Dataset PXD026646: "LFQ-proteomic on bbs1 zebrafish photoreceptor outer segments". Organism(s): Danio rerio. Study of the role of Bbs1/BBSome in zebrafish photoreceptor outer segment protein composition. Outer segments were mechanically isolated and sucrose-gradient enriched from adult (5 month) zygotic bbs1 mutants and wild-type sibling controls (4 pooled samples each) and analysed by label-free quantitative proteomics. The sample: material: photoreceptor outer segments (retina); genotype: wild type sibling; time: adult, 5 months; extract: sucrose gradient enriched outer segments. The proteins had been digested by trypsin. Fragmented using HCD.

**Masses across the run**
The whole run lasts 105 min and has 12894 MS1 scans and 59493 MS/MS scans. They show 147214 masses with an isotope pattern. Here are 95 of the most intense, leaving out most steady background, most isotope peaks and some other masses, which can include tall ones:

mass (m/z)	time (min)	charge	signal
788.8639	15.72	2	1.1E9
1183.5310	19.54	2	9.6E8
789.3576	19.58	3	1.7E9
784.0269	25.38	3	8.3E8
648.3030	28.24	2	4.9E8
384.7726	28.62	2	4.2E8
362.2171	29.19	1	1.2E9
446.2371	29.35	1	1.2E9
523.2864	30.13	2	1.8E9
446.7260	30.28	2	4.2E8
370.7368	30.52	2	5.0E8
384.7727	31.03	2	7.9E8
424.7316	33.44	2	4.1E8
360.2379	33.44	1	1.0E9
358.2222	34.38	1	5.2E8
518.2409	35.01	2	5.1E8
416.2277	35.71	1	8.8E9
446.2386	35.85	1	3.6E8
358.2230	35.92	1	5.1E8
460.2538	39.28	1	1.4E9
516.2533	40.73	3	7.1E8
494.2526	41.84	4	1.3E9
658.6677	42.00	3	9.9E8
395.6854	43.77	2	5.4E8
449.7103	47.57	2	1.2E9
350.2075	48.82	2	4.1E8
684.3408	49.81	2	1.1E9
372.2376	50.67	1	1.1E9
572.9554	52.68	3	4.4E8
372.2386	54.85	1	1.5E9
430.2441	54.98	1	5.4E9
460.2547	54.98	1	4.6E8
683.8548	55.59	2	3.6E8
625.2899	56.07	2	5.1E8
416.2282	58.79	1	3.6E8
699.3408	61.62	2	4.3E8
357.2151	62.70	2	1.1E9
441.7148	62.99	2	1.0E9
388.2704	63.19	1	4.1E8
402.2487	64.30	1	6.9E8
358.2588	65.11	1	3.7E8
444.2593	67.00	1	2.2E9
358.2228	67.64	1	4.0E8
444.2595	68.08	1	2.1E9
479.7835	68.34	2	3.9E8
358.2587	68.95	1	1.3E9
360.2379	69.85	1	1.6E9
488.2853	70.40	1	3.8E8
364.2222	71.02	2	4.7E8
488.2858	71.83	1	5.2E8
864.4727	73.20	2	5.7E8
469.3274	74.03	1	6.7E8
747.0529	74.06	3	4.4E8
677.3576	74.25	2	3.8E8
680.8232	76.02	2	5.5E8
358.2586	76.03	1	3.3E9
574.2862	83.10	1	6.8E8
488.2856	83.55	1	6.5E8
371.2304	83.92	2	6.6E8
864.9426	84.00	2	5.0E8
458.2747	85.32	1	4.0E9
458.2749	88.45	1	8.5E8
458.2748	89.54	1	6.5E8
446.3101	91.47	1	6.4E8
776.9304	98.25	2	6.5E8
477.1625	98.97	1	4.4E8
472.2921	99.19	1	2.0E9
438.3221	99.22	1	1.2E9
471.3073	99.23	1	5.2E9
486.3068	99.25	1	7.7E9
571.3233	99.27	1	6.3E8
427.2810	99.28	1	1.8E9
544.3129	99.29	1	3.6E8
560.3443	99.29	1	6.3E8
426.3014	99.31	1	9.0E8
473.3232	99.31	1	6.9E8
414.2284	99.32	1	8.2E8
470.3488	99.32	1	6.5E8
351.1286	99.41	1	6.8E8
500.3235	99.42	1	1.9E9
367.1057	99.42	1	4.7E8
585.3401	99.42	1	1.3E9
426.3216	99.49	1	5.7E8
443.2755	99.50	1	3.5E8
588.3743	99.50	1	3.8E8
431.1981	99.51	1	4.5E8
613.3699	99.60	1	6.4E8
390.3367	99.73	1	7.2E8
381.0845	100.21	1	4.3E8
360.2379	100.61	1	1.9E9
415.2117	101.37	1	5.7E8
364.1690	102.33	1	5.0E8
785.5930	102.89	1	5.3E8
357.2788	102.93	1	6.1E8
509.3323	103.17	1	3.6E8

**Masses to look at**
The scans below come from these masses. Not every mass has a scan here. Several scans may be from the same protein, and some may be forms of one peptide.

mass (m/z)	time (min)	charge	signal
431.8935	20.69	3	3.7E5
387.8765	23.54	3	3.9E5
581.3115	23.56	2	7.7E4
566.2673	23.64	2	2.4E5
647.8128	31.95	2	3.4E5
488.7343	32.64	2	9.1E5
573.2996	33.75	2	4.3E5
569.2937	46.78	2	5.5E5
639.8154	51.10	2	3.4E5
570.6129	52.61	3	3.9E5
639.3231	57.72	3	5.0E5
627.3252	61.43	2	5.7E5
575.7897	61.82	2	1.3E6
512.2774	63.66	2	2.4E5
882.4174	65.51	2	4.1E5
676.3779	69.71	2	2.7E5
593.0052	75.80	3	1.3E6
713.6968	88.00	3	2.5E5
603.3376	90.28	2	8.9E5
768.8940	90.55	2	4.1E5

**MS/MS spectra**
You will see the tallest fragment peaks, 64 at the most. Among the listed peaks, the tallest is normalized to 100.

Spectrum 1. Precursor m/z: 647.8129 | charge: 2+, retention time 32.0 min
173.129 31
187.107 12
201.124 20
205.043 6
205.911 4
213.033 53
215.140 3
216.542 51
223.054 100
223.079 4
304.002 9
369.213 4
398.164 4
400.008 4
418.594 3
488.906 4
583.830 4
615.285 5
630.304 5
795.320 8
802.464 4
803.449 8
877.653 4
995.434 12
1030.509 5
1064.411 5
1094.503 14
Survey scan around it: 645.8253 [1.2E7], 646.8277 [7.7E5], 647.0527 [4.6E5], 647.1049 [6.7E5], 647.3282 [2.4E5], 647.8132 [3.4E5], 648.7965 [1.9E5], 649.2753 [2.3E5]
Call: TVVSIM(ox)EDQKE
Probability correct: 0.90
Protein: NAD(P)H oxidoreductase RTN4IP1, mitochondrial (rtn4ip1, Q7T3C7)
Fragment matches:
| m/z | ion |
|---|---|
| 795.320 | y(6) |
| 398.164 | y(6)++ |
| 995.434 | y(8) |
| 1094.503 | y(9) |
| 201.124 | b(2) |
| 1030.509 | y(9)-CH4SO |
| 369.213 | b(4)-H2O |
| 173.129 | a(2) |

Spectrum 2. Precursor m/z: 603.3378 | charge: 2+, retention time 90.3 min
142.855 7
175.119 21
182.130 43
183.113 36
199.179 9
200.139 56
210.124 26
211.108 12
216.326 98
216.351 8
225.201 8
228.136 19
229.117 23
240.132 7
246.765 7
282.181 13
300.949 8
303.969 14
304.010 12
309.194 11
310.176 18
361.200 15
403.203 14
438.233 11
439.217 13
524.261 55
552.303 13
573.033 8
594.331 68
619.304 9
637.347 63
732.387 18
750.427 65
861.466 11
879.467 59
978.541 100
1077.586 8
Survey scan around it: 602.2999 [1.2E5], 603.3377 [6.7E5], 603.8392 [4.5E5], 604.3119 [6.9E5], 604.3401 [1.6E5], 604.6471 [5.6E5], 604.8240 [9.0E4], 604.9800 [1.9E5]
Call: QVVELLYWR
Probability correct: 0.99
Protein: a variant or close relative of Reticulon (rtn4a, Q4G5W2)
Fragment matches:
| m/z | ion |
|---|---|
| 175.119 | y(1) |
| 361.200 | y(2) |
| 524.261 | y(3) |
| 637.347 | y(4) |
| 750.427 | y(5) |
| 879.467 | y(6) |
| 978.541 | y(7) |
| 228.136 | b(2) |
| 861.466 | y(6)-H2O |
| 210.124 | b(2)-H2O |
| 211.108 | b(2)-NH3 |
| 309.194 | b(3)-H2O |
| 310.176 | b(3)-NH3 |
| 438.233 | b(4)-H2O |
| 439.217 | b(4)-NH3 |
| 552.303 | b(5)-NH3 |
| 200.139 | a(2) |
| 594.331 | parent-H2O++ |
| 229.117 | internal VE |

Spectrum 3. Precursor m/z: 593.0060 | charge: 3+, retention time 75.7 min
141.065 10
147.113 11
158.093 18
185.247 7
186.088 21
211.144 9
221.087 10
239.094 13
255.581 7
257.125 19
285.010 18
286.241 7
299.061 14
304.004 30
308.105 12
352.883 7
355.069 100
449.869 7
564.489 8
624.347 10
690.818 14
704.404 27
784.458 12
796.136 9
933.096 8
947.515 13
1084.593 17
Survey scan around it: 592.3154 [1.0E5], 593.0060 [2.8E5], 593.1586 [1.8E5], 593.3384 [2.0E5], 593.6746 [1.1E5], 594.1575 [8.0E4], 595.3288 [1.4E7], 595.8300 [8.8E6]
Call: NAALPIIHYPNEVVVK
Probability correct: 0.90
Protein: NAD(P)H oxidoreductase RTN4IP1, mitochondrial (rtn4ip1, Q7T3C7)
Fragment matches:
| m/z | ion |
|---|---|
| 147.113 | y(1) |
| 784.458 | y(7) |
| 947.515 | y(8) |
| 704.404 | y(12)++ |
| 186.088 | b(2) |
| 257.125 | b(3) |
| 158.093 | a(2) |
| 624.347 | internal PIIHY |

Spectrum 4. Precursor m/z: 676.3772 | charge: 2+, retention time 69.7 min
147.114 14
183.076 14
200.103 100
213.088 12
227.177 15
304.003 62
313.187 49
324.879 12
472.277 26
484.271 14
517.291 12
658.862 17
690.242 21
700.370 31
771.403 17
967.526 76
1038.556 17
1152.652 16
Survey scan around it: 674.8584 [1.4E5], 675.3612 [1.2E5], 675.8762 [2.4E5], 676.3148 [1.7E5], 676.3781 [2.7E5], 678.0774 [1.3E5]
Call: AQIAPVAPMPDLK selected as M+1
Probability correct: 0.99
Protein: Microtubule-associated protein (maptb, A0AB32TN86)
Fragment matches:
| m/z | ion |
|---|---|
| 147.114 | y(1) |
| 472.277 | y(4) |
| 700.370 | y(6) |
| 771.403 | y(7) |
| 967.526 | y(9) |
| 484.271 | y(9)++ |
| 1038.556 | y(10) |
| 200.103 | b(2) |
| 313.187 | b(3) |
| 183.076 | b(2)-NH3 |
| 213.088 | internal PD |

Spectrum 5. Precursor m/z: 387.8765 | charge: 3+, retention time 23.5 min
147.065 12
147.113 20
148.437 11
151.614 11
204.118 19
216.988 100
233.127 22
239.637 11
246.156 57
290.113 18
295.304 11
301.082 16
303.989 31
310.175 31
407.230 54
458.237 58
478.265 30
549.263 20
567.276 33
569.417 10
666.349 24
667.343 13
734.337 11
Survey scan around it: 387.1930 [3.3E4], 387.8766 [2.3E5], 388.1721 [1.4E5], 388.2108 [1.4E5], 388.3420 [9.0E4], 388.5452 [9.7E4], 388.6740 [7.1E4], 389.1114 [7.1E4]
Call: EEKPTVAPYK
Probability correct: 0.90
Protein: Reticulon (rtn4a, Q4G5W2)
Fragment matches:
| m/z | ion |
|---|---|
| 147.113 | y(1) |
| 310.175 | y(2) |
| 407.230 | y(3) |
| 204.118 | y(3)++ |
| 478.265 | y(4) |
| 239.637 | y(4)++ |
| 567.276 | b(5)-H2O |
| 666.349 | b(6)-H2O |

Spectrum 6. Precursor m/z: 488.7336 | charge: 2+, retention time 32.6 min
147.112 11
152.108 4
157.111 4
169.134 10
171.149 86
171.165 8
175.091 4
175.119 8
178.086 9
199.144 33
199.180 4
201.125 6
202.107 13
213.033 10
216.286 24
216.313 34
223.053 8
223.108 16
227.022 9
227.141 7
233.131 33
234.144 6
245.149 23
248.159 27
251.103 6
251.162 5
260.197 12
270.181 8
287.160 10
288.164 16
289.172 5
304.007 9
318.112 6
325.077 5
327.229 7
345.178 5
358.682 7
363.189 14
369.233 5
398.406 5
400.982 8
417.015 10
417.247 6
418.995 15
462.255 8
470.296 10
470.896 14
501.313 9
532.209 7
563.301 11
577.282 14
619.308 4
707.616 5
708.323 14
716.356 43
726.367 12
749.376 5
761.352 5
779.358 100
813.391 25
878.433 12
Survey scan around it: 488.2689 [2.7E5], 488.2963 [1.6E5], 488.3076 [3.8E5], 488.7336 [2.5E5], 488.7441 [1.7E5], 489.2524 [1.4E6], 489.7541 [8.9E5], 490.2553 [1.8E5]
Call: YSYSLESK
Probability correct: 0.90
Protein: a variant or close relative of Echinoderm microtubule-associated protein-like 2 (eml2, Q4KMH7)
Fragment matches:
| m/z | ion |
|---|---|
| 147.112 | y(1) |
| 234.144 | y(2) |
| 363.189 | y(3) |
| 563.301 | y(5) |
| 726.367 | y(6) |
| 813.391 | y(7) |
| 251.103 | b(2) |
| 345.178 | y(3)-H2O |
| 223.108 | a(2) |

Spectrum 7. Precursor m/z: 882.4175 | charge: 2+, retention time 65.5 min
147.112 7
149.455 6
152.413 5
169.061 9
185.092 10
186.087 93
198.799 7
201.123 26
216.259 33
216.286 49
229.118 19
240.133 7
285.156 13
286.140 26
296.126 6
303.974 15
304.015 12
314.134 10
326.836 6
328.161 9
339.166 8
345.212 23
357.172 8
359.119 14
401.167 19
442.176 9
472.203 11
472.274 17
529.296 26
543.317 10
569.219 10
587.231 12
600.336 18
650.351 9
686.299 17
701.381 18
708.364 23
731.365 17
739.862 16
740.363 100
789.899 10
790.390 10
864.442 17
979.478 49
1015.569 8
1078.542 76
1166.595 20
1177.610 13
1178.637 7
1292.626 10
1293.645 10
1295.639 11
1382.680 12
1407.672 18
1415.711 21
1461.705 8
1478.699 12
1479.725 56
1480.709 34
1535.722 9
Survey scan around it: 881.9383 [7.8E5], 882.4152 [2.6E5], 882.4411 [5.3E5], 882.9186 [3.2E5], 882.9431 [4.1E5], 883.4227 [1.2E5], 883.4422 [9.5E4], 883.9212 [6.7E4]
Call: DLGADDVVDYTAGPVEK
Probability correct: 0.99
Protein: NAD(P)H oxidoreductase RTN4IP1, mitochondrial (rtn4ip1, Q7T3C7)
Fragment matches:
| m/z | ion |
|---|---|
| 147.112 | y(1) |
| 472.274 | y(4) |
| 529.296 | y(5) |
| 600.336 | y(6) |
| 701.381 | y(7) |
| 864.442 | y(8) |
| 979.478 | y(9) |
| 1078.542 | y(10) |
| 1177.610 | y(11) |
| 1292.626 | y(12) |
| 1407.672 | y(13) |
| 1478.699 | y(14) |
| 739.862 | y(14)++ |
| 1535.722 | y(15) |
| 229.118 | b(2) |
| 286.140 | b(3) |
| 357.172 | b(4) |
| 472.203 | b(5) |
| 587.231 | b(6) |
| 686.299 | b(7) |
| 339.166 | b(4)-H2O |
| 569.219 | b(6)-H2O |
| 201.123 | a(2) |
| 359.119 | internal GADD |
| 401.167 | internal ADDV |

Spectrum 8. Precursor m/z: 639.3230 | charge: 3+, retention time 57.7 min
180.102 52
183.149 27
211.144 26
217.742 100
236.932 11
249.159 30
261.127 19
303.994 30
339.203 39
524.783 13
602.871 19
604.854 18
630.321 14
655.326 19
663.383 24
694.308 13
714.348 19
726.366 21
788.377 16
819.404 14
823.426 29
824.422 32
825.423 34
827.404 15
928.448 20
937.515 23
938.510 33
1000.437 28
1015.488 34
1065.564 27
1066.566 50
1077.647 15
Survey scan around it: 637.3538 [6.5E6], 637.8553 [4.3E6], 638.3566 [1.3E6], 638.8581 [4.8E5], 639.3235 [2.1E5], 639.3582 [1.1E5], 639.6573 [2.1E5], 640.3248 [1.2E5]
Call: IM(ox)EVIDAISTTAQSHQR
Probability correct: 0.90
Protein: ATP-dependent 6-phosphofructokinase (pfklb, A0A0R4ID68)
Fragment matches:
| m/z | ion |
|---|---|
| 655.326 | y(5) |
| 726.366 | y(6) |
| 827.404 | y(7) |
| 928.448 | y(8) |
| 1015.488 | y(9) |
| 261.127 | b(2) |
| 788.377 | b(7) |
| 819.404 | y(15)-H2O++ |

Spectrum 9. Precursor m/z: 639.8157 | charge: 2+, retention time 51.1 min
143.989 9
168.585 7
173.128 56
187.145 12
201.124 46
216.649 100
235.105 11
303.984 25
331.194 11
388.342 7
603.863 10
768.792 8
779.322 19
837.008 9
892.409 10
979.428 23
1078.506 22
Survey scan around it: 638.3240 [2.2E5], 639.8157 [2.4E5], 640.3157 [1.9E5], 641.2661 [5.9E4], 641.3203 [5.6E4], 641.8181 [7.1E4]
Against scan 1, the neutral mass is about 15.99 Da lighter. Recurring here: scan 1's b(2). Moved by the same mass: scan 1's y(6) to 779.322, y(8) to 979.428, y(9) to 1078.506.
Call: TVVSIMEDQKE
Probability correct: 0.90
Protein: NAD(P)H oxidoreductase RTN4IP1, mitochondrial (rtn4ip1, Q7T3C7)
Fragment matches:
| m/z | ion |
|---|---|
| 779.322 | y(6) |
| 892.409 | y(7) |
| 979.428 | y(8) |
| 1078.506 | y(9) |
| 201.124 | b(2) |
| 173.128 | a(2) |

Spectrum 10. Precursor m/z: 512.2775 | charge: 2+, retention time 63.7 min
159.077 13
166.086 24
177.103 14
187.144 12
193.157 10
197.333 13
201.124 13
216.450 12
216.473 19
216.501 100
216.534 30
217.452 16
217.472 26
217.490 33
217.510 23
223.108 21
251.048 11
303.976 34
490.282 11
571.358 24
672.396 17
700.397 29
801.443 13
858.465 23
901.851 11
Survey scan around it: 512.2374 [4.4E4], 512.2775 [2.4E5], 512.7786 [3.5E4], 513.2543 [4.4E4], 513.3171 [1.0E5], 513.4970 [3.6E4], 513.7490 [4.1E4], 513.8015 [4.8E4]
Call: RTLSIETGF
Probability correct: 0.99
Protein: ATP-dependent 6-phosphofructokinase (pfklb, A0A0R4ID68)
Fragment matches:
| m/z | ion |
|---|---|
| 166.086 | y(1) |
| 223.108 | y(2) |
| 571.358 | b(5) |
| 700.397 | b(6) |
| 801.443 | b(7) |
| 858.465 | b(8) |

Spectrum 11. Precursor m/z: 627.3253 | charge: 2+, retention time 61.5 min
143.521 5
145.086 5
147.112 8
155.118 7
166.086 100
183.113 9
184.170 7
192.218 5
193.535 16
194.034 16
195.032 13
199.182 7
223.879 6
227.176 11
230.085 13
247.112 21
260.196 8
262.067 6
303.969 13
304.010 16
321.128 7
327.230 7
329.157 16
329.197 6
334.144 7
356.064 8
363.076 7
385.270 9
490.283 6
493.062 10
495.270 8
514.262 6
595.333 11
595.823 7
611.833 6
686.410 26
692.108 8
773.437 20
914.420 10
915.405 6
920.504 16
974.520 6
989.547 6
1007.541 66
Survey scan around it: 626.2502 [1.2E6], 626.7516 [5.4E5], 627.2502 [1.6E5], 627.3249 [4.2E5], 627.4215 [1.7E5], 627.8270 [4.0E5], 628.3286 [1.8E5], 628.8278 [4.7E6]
Call: VM(ox)SFSPVTELK
Probability correct: 0.99
Protein: ATP-dependent 6-phosphofructokinase (pfklb, A0A0R4ID68)
Fragment matches:
| m/z | ion |
|---|---|
| 147.112 | y(1) |
| 260.196 | y(2) |
| 490.283 | y(4) |
| 686.410 | y(6) |
| 773.437 | y(7) |
| 920.504 | y(8) |
| 1007.541 | y(9) |
| 247.112 | b(2) |
| 334.144 | b(3) |
| 989.547 | y(9)-H2O |
| 495.270 | y(9)-H2O++ |
| 183.113 | b(2)-CH4SO |

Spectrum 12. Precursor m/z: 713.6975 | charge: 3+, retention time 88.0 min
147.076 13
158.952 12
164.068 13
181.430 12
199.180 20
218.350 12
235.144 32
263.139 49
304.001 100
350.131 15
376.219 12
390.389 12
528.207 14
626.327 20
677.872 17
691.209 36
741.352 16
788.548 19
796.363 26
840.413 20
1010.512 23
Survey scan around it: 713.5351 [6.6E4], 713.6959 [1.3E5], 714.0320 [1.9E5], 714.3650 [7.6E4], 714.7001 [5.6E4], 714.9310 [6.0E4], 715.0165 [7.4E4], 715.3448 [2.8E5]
Call: VYLIYEGYQGLVDGGDHIK
Probability correct: 0.90
Protein: ATP-dependent 6-phosphofructokinase (pfklb, A0A0R4ID68)
Fragment matches:
| m/z | ion |
|---|---|
| 626.327 | y(6) |
| 741.352 | y(7) |
| 840.413 | y(8) |
| 1010.512 | y(10) |
| 263.139 | b(2) |
| 376.219 | b(3) |
| 235.144 | a(2) |
| 350.131 | internal YEG |

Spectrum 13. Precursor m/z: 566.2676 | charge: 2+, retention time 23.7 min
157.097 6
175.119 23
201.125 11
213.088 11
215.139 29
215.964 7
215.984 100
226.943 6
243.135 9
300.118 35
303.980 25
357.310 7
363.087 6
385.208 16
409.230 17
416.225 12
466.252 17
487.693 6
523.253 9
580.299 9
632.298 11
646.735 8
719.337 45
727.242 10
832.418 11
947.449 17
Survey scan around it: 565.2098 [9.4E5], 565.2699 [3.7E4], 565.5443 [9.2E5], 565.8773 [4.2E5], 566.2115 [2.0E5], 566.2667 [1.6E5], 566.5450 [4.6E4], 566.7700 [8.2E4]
Call: SPDISTDGSPR
Probability correct: 0.99
Protein: Microtubule-associated protein (maptb, A0AB32TN86)
Fragment matches:
| m/z | ion |
|---|---|
| 175.119 | y(1) |
| 416.225 | y(4) |
| 632.298 | y(6) |
| 719.337 | y(7) |
| 832.418 | y(8) |
| 947.449 | y(9) |
| 300.118 | b(3) |
| 157.097 | a(2) |

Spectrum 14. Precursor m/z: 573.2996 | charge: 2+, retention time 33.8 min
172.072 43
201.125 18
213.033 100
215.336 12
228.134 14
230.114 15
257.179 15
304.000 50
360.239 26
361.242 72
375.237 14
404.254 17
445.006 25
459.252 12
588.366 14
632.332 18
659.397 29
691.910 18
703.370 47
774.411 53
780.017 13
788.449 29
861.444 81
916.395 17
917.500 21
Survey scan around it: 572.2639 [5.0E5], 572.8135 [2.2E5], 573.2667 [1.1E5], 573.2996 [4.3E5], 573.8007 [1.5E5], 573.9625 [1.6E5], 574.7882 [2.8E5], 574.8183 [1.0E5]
Call: GNLSAAEQLSR
Probability correct: 0.99
Protein: L-gulonate 3-dehydrogenase (cryl1, Q0V973)
Fragment matches:
| m/z | ion |
|---|---|
| 375.237 | y(3) |
| 632.332 | y(5) |
| 703.370 | y(6) |
| 774.411 | y(7) |
| 861.444 | y(8) |
| 172.072 | b(2) |
| 230.114 | internal SAA |

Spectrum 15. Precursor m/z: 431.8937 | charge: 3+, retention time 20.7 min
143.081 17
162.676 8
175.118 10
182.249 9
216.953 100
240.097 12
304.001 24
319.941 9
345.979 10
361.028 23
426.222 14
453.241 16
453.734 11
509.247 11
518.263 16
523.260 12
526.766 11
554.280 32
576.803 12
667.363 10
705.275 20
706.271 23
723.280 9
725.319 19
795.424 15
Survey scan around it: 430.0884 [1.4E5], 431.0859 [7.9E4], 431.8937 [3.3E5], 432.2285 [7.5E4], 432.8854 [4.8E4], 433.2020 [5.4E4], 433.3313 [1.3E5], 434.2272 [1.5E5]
Call: AAVEQQIQNHR
Probability correct: 0.99
Protein: Kinesin-like protein (kif5bb, A0A0R4IRM1)
Fragment matches:
| m/z | ion |
|---|---|
| 175.118 | y(1) |
| 426.222 | y(3) |
| 554.280 | y(4) |
| 667.363 | y(5) |
| 795.424 | y(6) |
| 526.766 | y(8)++ |
| 143.081 | b(2) |
| 453.734 | y(7)-NH3++ |

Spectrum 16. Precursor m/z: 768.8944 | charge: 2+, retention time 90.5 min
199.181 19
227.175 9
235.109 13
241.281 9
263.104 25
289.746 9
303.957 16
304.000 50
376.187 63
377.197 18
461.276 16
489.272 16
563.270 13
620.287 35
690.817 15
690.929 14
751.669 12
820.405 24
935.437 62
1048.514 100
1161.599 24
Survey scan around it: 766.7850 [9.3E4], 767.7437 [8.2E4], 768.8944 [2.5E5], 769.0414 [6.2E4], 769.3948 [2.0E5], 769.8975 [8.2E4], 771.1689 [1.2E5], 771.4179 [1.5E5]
Call: FDLILDSIGGETEK
Probability correct: 0.99
Protein: NAD(P)H oxidoreductase RTN4IP1, mitochondrial (rtn4ip1, Q7T3C7)
Fragment matches:
| m/z | ion |
|---|---|
| 377.197 | y(3) |
| 563.270 | y(5) |
| 620.287 | y(6) |
| 820.405 | y(8) |
| 935.437 | y(9) |
| 1048.514 | y(10) |
| 1161.599 | y(11) |
| 263.104 | b(2) |
| 376.187 | b(3) |
| 489.272 | b(4) |
| 235.109 | a(2) |
| 461.276 | a(4) |
| 199.181 | internal LI-CO |
| 227.175 | internal LI |

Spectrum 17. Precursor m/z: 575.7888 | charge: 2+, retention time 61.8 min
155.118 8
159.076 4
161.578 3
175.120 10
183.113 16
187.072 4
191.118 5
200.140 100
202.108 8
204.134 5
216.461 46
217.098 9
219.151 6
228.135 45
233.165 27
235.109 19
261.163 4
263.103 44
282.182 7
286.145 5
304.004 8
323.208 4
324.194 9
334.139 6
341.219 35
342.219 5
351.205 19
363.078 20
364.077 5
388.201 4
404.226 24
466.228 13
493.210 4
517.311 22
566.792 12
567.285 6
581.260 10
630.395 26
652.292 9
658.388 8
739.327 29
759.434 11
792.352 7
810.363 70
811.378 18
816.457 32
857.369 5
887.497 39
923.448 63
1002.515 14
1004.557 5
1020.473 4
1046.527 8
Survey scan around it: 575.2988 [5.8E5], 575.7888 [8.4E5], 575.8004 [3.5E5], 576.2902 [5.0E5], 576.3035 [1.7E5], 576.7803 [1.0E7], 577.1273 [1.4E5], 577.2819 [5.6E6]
Call: NLLASADDFGK
Probability correct: 0.99
Protein: Echinoderm microtubule-associated protein-like 2 (eml2, Q4KMH7)
Fragment matches:
| m/z | ion |
|---|---|
| 204.134 | y(2) |
| 351.205 | y(3) |
| 466.228 | y(4) |
| 581.260 | y(5) |
| 652.292 | y(6) |
| 739.327 | y(7) |
| 810.363 | y(8) |
| 923.448 | y(9) |
| 228.135 | b(2) |
| 341.219 | b(3) |
| 792.352 | y(8)-H2O |
| 323.208 | b(3)-H2O |
| 324.194 | b(3)-NH3 |
| 200.140 | a(2) |
| 159.076 | internal AS |
| 187.072 | internal AD |
Probably mixed in: FDAGELITQR [z=2] - y(1) 175.120, b(2) 263.103, b(3) 334.139, y(3) 404.226, y(4) 517.311, y(5) 630.395, y(6) 759.434, y(7) 816.457, y(8) 887.497

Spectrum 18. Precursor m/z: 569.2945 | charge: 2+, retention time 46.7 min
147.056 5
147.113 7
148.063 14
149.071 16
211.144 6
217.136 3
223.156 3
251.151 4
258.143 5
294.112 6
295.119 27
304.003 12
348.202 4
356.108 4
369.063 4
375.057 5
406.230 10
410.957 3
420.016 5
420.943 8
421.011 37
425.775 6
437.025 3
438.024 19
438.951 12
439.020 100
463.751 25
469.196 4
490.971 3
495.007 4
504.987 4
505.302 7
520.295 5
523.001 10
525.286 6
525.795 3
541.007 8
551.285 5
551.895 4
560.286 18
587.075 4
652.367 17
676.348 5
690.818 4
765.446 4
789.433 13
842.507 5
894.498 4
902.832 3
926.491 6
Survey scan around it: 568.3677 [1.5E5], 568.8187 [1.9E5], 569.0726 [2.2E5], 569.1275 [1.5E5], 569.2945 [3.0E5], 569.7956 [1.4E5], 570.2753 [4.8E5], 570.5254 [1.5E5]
Call: QDELFVGTTK
Probability correct: 0.90
Protein: Echinoderm microtubule-associated protein-like 2 (eml2, Q4KMH7)
Fragment matches:
| m/z | ion |
|---|---|
| 147.113 | y(1) |
| 406.230 | y(4) |
| 505.302 | y(5) |
| 652.367 | y(6) |
| 765.446 | y(7) |
| 894.498 | y(8) |
| 356.108 | b(3)-NH3 |
| 469.196 | b(4)-NH3 |
| 560.286 | parent-H2O++ |

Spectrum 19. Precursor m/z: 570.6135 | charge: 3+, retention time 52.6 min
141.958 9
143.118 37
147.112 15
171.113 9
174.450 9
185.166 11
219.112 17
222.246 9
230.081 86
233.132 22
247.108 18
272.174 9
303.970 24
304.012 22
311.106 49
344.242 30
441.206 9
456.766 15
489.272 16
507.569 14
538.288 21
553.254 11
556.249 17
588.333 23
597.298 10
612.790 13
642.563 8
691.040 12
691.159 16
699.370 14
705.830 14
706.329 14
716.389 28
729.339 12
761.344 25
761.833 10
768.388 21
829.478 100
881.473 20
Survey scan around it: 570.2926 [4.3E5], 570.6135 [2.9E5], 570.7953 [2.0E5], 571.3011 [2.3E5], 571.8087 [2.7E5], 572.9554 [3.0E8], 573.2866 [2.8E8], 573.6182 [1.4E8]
Call: AVQWLTEHM(ox)SATYR selected as M+1
Probability correct: 0.90
Protein: ATP-dependent 6-phosphofructokinase (pfklb, A0A0R4ID68)
Fragment matches:
| m/z | ion |
|---|---|
| 597.298 | y(5) |
| 441.206 | y(7)++ |
| 556.249 | y(9)++ |
| 612.790 | y(10)++ |
| 705.830 | y(11)++ |
| 171.113 | b(2) |
| 699.370 | b(6) |
| 761.344 | y(12)-NH3++ |
| 143.118 | a(2) |
| 706.329 | y(11)++ isotope |

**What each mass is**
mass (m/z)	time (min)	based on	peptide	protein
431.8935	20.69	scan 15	AAVEQQIQNHR	kif5bb
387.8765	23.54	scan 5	EEKPTVAPYK	rtn4a
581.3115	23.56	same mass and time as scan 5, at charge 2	EEKPTVAPYK	rtn4a
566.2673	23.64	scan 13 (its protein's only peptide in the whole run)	SPDISTDGSPR	maptb (rests on one peptide)
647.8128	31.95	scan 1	TVVSIM(ox)EDQKE	rtn4ip1
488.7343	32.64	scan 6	YSYSLESK	a variant or close relative of eml2
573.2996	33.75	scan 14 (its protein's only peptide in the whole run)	GNLSAAEQLSR	cryl1 (rests on one peptide)
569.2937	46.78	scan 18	QDELFVGTTK	eml2
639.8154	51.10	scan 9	TVVSIMEDQKE	rtn4ip1
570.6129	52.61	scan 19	AVQWLTEHM(ox)SATYR selected as M+1	pfklb
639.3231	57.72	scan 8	IM(ox)EVIDAISTTAQSHQR	pfklb
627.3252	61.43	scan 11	VM(ox)SFSPVTELK	pfklb
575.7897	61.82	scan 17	NLLASADDFGK	eml2
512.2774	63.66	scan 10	RTLSIETGF	pfklb
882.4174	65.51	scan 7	DLGADDVVDYTAGPVEK	rtn4ip1
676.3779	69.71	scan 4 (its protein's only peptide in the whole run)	AQIAPVAPMPDLK selected as M+1	maptb (rests on one peptide)
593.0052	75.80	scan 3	NAALPIIHYPNEVVVK	rtn4ip1
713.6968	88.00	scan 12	VYLIYEGYQGLVDGGDHIK	pfklb
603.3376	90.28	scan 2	QVVELLYWR	a variant or close relative of rtn4a
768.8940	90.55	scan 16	FDLILDSIGGETEK	rtn4ip1

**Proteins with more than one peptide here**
- Scans 1, 3, 7, 9 and 16: 4 peptides of NAD(P)H oxidoreductase RTN4IP1, mitochondrial (rtn4ip1, Q7T3C7). These scans cover residues 48-63, 232-248, 256-269 and 377-387 of its 387 residues.
- Scans 2 and 5: 2 peptides of Reticulon (rtn4a, Q4G5W2) or of its close relatives.
- Scans 4 and 13: 2 peptides of Microtubule-associated protein (maptb, A0AB32TN86). These scans cover residues 644-656 and 765-775 of its 810 residues.
- Scans 6, 17 and 18: 3 peptides of Echinoderm microtubule-associated protein-like 2 (eml2, Q4KMH7) or of its close relatives.
- Scans 8, 10, 11, 12 and 19: 5 peptides of ATP-dependent 6-phosphofructokinase (pfklb, A0A0R4ID68). These scans cover residues 47-65, 184-200, 681-694, 715-725 and 771-779 of its 779 residues.